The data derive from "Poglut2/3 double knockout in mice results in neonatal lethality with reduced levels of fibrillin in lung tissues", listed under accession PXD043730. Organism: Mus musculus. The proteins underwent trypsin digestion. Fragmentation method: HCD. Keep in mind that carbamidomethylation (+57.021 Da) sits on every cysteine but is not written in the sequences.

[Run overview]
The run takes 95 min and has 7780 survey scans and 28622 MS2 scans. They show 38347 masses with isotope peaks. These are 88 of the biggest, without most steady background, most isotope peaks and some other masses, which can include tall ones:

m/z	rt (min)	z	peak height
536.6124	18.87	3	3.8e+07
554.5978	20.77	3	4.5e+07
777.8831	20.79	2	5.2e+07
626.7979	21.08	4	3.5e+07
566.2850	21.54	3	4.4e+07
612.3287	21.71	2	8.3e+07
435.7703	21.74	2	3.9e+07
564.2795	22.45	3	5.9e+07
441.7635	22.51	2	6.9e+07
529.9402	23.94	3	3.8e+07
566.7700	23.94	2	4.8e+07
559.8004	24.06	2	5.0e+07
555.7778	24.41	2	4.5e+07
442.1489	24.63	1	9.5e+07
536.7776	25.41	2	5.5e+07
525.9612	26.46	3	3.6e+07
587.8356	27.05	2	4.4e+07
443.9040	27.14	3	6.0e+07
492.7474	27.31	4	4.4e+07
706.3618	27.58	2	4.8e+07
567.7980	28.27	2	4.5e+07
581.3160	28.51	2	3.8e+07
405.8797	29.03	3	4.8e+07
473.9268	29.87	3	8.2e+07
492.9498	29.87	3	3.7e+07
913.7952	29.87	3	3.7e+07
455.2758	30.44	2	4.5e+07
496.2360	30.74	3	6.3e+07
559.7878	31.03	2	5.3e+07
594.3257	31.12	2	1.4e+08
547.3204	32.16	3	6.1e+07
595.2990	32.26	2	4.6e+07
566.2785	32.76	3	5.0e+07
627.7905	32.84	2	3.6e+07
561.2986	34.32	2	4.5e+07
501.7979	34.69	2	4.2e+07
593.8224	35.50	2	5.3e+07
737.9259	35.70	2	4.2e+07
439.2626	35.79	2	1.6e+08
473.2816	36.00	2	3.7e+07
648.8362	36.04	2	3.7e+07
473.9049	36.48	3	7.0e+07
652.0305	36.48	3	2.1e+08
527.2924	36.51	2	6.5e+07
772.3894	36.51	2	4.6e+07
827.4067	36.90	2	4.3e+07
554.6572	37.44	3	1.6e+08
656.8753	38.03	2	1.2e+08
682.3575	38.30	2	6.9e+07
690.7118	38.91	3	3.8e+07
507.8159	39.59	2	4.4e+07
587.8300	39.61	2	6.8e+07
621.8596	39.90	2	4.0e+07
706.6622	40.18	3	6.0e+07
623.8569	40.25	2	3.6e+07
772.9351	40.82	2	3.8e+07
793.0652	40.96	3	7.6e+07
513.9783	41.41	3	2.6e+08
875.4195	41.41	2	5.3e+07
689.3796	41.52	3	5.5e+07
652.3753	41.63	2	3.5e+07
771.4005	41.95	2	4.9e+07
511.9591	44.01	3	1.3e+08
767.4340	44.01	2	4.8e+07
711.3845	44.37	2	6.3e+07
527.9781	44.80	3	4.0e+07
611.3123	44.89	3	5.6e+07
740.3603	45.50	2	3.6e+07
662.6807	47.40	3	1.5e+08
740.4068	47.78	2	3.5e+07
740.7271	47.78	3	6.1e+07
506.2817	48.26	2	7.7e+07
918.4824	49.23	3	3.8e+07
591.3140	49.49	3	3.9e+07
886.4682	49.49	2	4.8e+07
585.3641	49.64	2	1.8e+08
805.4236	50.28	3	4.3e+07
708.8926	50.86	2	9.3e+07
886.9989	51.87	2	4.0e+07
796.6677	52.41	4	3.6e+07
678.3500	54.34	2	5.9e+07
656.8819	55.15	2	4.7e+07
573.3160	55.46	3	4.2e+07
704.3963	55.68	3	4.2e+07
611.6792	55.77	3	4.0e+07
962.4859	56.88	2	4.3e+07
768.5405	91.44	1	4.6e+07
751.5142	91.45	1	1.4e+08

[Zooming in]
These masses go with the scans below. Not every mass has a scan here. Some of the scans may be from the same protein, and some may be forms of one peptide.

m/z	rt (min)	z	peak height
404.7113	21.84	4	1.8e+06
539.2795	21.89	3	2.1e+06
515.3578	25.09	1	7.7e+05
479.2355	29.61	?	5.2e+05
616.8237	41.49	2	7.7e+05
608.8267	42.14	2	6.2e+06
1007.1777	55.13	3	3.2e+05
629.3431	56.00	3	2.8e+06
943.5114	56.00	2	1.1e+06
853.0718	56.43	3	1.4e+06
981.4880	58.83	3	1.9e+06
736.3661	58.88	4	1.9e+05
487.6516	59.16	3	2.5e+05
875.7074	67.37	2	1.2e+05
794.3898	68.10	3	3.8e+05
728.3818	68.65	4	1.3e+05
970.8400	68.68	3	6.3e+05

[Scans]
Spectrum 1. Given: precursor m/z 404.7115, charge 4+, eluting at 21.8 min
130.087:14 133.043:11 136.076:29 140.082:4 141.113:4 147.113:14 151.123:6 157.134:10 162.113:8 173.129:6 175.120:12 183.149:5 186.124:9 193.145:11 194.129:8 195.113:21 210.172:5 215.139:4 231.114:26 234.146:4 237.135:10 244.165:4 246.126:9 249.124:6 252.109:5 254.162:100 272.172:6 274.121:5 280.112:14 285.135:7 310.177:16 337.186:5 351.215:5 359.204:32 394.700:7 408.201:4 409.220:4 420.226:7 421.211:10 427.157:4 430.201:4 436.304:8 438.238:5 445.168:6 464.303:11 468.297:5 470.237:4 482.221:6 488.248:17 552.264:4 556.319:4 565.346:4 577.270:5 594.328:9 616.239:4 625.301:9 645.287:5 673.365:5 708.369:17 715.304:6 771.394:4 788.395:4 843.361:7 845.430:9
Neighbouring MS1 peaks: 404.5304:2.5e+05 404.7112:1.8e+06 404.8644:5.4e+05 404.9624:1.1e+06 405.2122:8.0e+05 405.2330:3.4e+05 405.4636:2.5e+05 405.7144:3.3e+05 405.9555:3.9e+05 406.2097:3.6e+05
Leading candidate: RPPLCFHNGVQYK (prob. 0.99)
Peak annotations: 147.113 y_1; 310.177 y_2; 438.238 y_3; 594.328 y_5; 708.369 y_6; 845.430 y_7; 254.162 b_2; 351.215 b_3; 464.303 b_4; 771.394 b_6; 130.087 y_1-NH3; 420.226 y_3-H2O; 421.211 y_3-NH3; 237.135 b_2-NH3; 436.304 a_4; 408.201 HNGV internal; 445.168 CFH internal; 133.043 C(cam) immonium; 136.076 Y immonium

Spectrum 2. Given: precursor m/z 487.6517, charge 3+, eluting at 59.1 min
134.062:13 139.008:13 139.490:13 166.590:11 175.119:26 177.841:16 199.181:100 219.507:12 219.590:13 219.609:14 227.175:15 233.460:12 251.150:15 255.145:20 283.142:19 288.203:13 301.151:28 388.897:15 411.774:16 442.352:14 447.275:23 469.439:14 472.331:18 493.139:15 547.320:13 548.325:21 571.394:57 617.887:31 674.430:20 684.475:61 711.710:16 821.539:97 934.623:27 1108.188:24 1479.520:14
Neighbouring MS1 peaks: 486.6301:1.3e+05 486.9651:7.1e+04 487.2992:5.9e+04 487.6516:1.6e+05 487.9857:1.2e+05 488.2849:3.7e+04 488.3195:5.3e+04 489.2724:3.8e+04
Leading candidate: ILGGSVLHLVLALR (prob. 0.99)
Peak annotations: 175.119 y_1; 288.203 y_2; 571.394 y_5; 684.475 y_6; 821.539 y_7; 934.623 y_8; 617.887 y_12^2; 674.430 y_13^2; 227.175 b_2; 199.181 a_2; 251.150 LH internal; 301.151 GGSV internal

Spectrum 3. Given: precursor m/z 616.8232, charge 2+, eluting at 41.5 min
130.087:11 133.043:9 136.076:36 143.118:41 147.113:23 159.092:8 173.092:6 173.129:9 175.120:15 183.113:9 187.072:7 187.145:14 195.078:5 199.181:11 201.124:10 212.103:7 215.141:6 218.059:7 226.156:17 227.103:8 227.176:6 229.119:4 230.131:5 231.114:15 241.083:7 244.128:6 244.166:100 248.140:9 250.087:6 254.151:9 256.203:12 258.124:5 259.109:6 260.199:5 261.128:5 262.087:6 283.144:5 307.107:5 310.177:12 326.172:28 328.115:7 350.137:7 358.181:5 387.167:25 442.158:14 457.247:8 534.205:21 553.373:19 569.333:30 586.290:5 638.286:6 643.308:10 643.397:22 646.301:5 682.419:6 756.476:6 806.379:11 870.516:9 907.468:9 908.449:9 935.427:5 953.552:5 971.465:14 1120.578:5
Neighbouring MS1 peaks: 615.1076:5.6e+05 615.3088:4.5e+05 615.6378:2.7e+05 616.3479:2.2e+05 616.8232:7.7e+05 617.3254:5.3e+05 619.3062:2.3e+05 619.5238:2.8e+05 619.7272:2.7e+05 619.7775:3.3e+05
Leading candidate: QFQM[+15.9949]IPLDPK (prob. 0.90)
Peak annotations: 147.113 y_1; 244.166 y_2; 569.333 y_5; 682.419 y_6; 130.087 y_1-NH3; 226.156 y_2-H2O; 258.124 b_2-H2O; 259.109 b_2-NH3; 387.167 b_3-NH3; 534.205 b_4-NH3; 646.301 b_5-H2O; 971.465 b_8-H2O; 248.140 a_2; 326.172 PLD internal; 358.181 M[+15.9949]IP internal

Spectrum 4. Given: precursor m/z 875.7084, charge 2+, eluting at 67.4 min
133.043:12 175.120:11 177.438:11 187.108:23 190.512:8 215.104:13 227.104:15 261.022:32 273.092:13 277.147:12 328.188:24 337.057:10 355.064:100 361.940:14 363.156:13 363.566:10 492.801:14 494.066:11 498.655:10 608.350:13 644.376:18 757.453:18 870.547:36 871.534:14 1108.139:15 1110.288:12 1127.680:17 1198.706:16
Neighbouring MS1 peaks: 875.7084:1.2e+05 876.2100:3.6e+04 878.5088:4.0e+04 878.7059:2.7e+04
Leading candidate: no confident match

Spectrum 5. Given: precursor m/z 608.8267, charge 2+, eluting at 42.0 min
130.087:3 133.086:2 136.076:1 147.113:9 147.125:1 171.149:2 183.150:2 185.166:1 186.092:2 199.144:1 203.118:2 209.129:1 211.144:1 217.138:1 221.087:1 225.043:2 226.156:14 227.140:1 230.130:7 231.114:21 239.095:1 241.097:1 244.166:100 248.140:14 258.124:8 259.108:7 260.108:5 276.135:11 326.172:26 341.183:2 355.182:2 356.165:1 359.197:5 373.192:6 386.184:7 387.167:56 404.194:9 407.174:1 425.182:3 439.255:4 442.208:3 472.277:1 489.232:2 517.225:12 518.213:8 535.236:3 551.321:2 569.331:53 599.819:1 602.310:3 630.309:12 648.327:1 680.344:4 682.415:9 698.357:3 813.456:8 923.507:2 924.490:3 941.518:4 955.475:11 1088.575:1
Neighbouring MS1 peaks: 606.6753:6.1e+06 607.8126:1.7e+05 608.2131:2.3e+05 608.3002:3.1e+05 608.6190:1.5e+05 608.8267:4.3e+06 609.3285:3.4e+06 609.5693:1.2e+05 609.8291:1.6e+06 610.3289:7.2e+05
Compared with scan 3, the neutral mass is about 15.99 Da lighter. The peaks in common include that scan's y_1, y_2, y_5 and y_6.
Leading candidate: QFQMIPLDPK (prob. 0.99)
Peak annotations: 147.113 y_1; 244.166 y_2; 359.197 y_3; 472.277 y_4; 569.331 y_5; 682.415 y_6; 813.456 y_7; 941.518 y_8; 1088.575 y_9; 276.135 b_2; 404.194 b_3; 535.236 b_4; 130.087 y_1-NH3; 226.156 y_2-H2O; 227.140 y_2-NH3; 341.183 y_3-H2O; 551.321 y_5-H2O; 923.507 y_8-H2O; 924.490 y_8-NH3; 258.124 b_2-H2O; 259.108 b_2-NH3; 386.184 b_3-H2O; 387.167 b_3-NH3; 517.225 b_4-H2O; 518.213 b_4-NH3; 630.309 b_5-H2O; 955.475 b_8-H2O; 248.140 a_2; 599.819 precursor-H2O^2; 183.150 IP-CO internal; 211.144 IP internal; 260.108 QM internal; 326.172 PLD internal; 373.192 QMI internal; 407.174 FQM internal; 439.255 IPLD internal

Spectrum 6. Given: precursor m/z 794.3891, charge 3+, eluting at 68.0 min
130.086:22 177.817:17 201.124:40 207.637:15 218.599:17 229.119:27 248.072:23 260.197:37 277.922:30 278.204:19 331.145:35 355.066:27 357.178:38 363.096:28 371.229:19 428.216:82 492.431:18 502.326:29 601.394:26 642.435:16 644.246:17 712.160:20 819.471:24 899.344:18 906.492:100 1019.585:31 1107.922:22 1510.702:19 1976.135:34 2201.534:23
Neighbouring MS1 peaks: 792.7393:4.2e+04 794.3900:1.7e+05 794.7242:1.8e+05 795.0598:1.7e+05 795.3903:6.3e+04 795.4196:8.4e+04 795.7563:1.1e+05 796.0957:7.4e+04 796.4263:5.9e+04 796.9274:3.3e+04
Leading candidate: DLQAICGLSCDELSSMVLELK (prob. 0.99)
Peak annotations: 260.197 y_2; 502.326 y_4; 601.394 y_5; 819.471 y_7; 906.492 y_8; 1019.585 y_9; 1510.702 y_13; 229.119 b_2; 357.178 b_3; 428.216 b_4; 130.086 y_1-NH3; 371.229 y_3-H2O; 201.124 a_2; 248.072 SC internal; 331.145 ICG internal; 363.096 SCD internal

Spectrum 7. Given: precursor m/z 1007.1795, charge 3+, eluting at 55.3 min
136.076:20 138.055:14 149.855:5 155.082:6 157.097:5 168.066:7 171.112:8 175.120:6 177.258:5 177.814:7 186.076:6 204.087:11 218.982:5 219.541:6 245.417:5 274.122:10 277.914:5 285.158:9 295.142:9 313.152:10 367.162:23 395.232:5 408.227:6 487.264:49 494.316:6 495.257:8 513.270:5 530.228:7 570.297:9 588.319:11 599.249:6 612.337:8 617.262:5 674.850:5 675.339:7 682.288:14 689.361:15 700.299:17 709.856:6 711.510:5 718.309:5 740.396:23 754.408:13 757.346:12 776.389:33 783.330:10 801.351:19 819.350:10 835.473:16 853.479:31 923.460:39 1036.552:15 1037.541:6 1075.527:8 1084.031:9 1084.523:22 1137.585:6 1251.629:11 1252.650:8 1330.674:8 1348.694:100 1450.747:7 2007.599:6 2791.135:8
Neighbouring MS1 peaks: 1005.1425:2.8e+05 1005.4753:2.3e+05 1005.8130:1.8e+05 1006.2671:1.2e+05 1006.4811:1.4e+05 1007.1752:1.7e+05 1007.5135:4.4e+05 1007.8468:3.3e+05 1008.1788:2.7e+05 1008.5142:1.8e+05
Leading candidate: VALGDGVQLPPGDYSTTPGGTLFSTTPGGTR (prob. 0.99)
Peak annotations: 175.120 y_1; 487.264 y_5; 588.319 y_6; 689.361 y_7; 776.389 y_8; 923.460 y_9; 1036.552 y_10; 1137.585 y_11; 1251.629 y_13; 1348.694 y_14; 674.850 y_14^2; 1084.031 y_22^2; 171.112 b_2; 513.270 b_6; 612.337 b_7; 740.396 b_8; 853.479 b_9; 570.297 y_6-H2O; 1330.674 y_14-H2O; 495.257 b_6-H2O; 835.473 b_9-H2O; 155.082 PG internal; 157.097 GV internal; 285.158 GVQ internal; 313.152 TPGG internal; 367.162 PPGD internal; 530.228 PPGDY internal; 617.262 PPGDYS internal; 136.076 Y immonium; 1084.523 y_22^2 isotope

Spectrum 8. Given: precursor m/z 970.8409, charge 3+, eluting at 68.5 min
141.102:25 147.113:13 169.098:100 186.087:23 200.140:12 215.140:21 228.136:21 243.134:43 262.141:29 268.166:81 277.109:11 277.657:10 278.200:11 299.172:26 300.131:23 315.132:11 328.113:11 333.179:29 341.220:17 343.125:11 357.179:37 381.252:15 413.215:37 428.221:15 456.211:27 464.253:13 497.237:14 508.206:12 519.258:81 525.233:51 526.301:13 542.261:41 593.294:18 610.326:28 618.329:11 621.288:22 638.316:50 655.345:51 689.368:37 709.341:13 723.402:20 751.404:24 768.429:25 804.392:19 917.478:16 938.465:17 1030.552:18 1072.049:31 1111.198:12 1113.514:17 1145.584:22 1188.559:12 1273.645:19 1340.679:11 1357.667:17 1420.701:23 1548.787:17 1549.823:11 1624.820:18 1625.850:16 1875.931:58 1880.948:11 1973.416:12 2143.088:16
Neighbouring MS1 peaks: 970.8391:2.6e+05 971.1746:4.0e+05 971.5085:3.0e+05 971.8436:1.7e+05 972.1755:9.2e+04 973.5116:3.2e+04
Leading candidate: IENANLIPAVPDDKFQDLLDAVWADK (prob. 0.99)
Peak annotations: 147.113 y_1; 262.141 y_2; 333.179 y_3; 519.258 y_4; 618.329 y_5; 689.368 y_6; 804.392 y_7; 917.478 y_8; 1030.552 y_9; 1145.584 y_10; 1273.645 y_11; 1420.701 y_12; 1875.931 y_16; 938.465 y_16^2; 2143.088 y_19; 1072.049 y_19^2; 243.134 b_2; 357.179 b_3; 428.221 b_4; 542.261 b_5; 655.345 b_6; 768.429 b_7; 1880.948 b_17; 525.233 b_5-NH3; 638.316 b_6-NH3; 751.404 b_7-NH3; 215.140 a_2; 141.102 PA-CO internal; 169.098 PA internal; 186.087 NA internal; 200.140 NL-CO internal; 228.136 NL internal; 268.166 PAV internal; 299.172 ANL internal; 300.131 NAN internal; 315.132 ENA internal; 328.113 PDD internal; 341.220 NLI internal; 381.252 IPAV internal; 413.215 NANL internal; 456.211 PDDK internal

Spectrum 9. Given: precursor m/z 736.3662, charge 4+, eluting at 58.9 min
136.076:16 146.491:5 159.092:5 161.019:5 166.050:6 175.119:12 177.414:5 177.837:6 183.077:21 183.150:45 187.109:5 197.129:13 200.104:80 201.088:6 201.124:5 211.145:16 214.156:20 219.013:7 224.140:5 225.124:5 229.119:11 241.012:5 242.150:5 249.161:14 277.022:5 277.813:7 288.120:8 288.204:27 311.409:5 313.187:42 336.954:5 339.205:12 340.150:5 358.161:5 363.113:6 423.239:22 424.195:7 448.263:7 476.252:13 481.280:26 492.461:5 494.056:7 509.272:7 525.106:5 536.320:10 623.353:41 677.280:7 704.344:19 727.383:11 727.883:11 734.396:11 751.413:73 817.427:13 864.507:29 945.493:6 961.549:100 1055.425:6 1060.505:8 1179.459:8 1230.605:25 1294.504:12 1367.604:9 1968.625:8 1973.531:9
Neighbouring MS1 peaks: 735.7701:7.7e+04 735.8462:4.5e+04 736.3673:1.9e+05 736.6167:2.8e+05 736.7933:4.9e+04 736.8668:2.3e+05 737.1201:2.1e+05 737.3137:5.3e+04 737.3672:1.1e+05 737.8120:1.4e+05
Leading candidate: AQLYIDCDKMESAELDVPIQSIFTR (prob. 0.90)
Peak annotations: 175.119 y_1; 423.239 y_3; 536.320 y_4; 623.353 y_5; 751.413 y_6; 864.507 y_7; 961.549 y_8; 481.280 y_8^2; 200.104 b_2; 313.187 b_3; 476.252 b_4; 1367.604 b_11; 183.077 b_2-NH3; 183.150 PI-CO internal; 197.129 VP internal; 201.088 AE internal; 201.124 SI internal; 211.145 PI internal; 214.156 QL-CO internal; 229.119 ID internal; 242.150 QL internal; 288.120 ESA internal; 339.205 PIQ internal; 340.150 ELD-H2O internal; 358.161 ELD internal; 136.076 Y immonium

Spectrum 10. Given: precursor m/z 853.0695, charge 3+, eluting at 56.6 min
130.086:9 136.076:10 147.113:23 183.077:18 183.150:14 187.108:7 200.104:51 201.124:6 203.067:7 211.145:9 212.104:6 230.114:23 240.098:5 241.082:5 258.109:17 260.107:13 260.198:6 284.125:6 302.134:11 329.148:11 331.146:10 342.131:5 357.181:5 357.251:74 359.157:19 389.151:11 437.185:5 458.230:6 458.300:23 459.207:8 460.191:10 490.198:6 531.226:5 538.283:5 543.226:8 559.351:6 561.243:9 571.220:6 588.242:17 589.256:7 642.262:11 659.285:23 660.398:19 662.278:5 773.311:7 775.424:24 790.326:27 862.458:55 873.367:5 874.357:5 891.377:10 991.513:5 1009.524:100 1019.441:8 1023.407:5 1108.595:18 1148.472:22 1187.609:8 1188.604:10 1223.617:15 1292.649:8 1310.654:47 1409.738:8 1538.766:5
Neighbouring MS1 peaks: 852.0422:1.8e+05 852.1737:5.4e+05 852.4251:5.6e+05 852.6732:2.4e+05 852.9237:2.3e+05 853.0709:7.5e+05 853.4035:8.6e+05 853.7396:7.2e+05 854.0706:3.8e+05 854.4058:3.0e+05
Leading candidate: AQMQEAMTQEVSDVFSDTTTPIK (prob. 0.99)
Peak annotations: 147.113 y_1; 260.198 y_2; 357.251 y_3; 458.300 y_4; 559.351 y_5; 660.398 y_6; 775.424 y_7; 862.458 y_8; 1009.524 y_9; 1108.595 y_10; 1223.617 y_11; 1310.654 y_12; 1409.738 y_13; 1538.766 y_14; 200.104 b_2; 331.146 b_3; 459.207 b_4; 588.242 b_5; 659.285 b_6; 790.326 b_7; 891.377 b_8; 1019.441 b_9; 1148.472 b_10; 130.086 y_1-NH3; 991.513 y_9-H2O; 1292.649 y_12-H2O; 183.077 b_2-NH3; 571.220 b_5-NH3; 642.262 b_6-NH3; 773.311 b_7-NH3; 873.367 b_8-H2O; 874.357 b_8-NH3; 183.150 PI-CO internal; 187.108 VS internal; 203.067 SD internal; 211.145 PI internal; 212.104 TQ-H2O internal; 230.114 TQ internal; 240.098 QE-H2O internal; 258.109 QE internal; 260.107 QM internal; 284.125 VSD-H2O internal; 302.134 VSD internal; 329.148 QEA internal; 357.181 QEV internal; 359.157 TQE internal; 389.151 MQE internal; 458.230 TQEV internal; 460.191 MQEA internal; 490.198 MTQE internal

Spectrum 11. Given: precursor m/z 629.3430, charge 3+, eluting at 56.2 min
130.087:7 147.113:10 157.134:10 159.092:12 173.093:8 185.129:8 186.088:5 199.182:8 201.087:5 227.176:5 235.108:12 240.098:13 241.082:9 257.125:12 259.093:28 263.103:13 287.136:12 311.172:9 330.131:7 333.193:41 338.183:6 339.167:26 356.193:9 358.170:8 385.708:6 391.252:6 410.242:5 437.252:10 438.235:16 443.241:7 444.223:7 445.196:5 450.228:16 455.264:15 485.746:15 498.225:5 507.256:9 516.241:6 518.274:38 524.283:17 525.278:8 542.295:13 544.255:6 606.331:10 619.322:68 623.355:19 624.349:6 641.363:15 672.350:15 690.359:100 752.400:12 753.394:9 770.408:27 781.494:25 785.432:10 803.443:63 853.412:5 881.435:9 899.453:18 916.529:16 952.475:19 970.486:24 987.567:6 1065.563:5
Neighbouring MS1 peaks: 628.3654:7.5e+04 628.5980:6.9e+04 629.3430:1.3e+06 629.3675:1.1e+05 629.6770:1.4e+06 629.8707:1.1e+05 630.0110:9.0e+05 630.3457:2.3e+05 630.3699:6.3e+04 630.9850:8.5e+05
Leading candidate: QQVVSVEEALLATGQWK (prob. 0.99)
Peak annotations: 147.113 y_1; 333.193 y_2; 518.274 y_4; 619.322 y_5; 690.359 y_6; 803.443 y_7; 916.529 y_8; 987.567 y_9; 257.125 b_2; 356.193 b_3; 455.264 b_4; 542.295 b_5; 641.363 b_6; 770.408 b_7; 899.453 b_8; 970.486 b_9; 130.087 y_1-NH3; 443.241 y_3-H2O; 444.223 y_3-NH3; 672.350 y_6-H2O; 785.432 y_7-H2O; 240.098 b_2-NH3; 338.183 b_3-H2O; 339.167 b_3-NH3; 437.252 b_4-H2O; 438.235 b_4-NH3; 524.283 b_5-H2O; 623.355 b_6-H2O; 752.400 b_7-H2O; 881.435 b_8-H2O; 952.475 b_9-H2O; 1065.563 b_10-H2O; 157.134 AL-CO internal; 173.093 AT internal; 185.129 AL internal; 186.088 GQ internal; 199.182 LL-CO internal; 201.087 EA internal; 227.176 LL internal; 241.082 EE-H2O internal; 259.093 EE internal; 287.136 TGQ internal; 330.131 EEA internal; 445.196 SVEE internal; 159.092 W immonium

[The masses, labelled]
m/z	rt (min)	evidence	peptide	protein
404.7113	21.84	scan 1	RPPLCFHNGVQYK	Thbs1
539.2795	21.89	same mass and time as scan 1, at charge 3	RPPLCFHNGVQYK	Thbs1
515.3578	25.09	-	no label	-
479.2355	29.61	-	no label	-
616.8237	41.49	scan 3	QFQM[+15.9949]IPLDPK	a variant or close relative of Thbs1
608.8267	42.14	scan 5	QFQMIPLDPK	a variant or close relative of Thbs1
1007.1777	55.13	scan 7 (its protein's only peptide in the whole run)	VALGDGVQLPPGDYSTTPGGTLFSTTPGGTR	Eif4ebp1 (rests on one peptide)
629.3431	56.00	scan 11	QQVVSVEEALLATGQWK	Thbs1
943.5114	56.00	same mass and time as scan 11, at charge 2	QQVVSVEEALLATGQWK	Thbs1
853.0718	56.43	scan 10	AQMQEAMTQEVSDVFSDTTTPIK	Vcl
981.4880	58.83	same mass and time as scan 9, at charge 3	AQLYIDCDKMESAELDVPIQSIFTR	Thbs1
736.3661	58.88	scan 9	AQLYIDCDKMESAELDVPIQSIFTR	Thbs1
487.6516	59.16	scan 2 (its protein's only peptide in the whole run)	ILGGSVLHLVLALR	Nedd8 (rests on one peptide)
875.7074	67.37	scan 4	no label	-
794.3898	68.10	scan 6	DLQAICGLSCDELSSMVLELK	Thbs1
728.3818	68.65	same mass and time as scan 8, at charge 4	IENANLIPAVPDDKFQDLLDAVWADK	Thbs1
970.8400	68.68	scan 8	IENANLIPAVPDDKFQDLLDAVWADK	Thbs1

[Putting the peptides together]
- Scans 1, 3, 5, 6, 8, 9 and 11: 6 peptides of Thrombospondin-1 (Thbs1, P35441) or of its close relatives.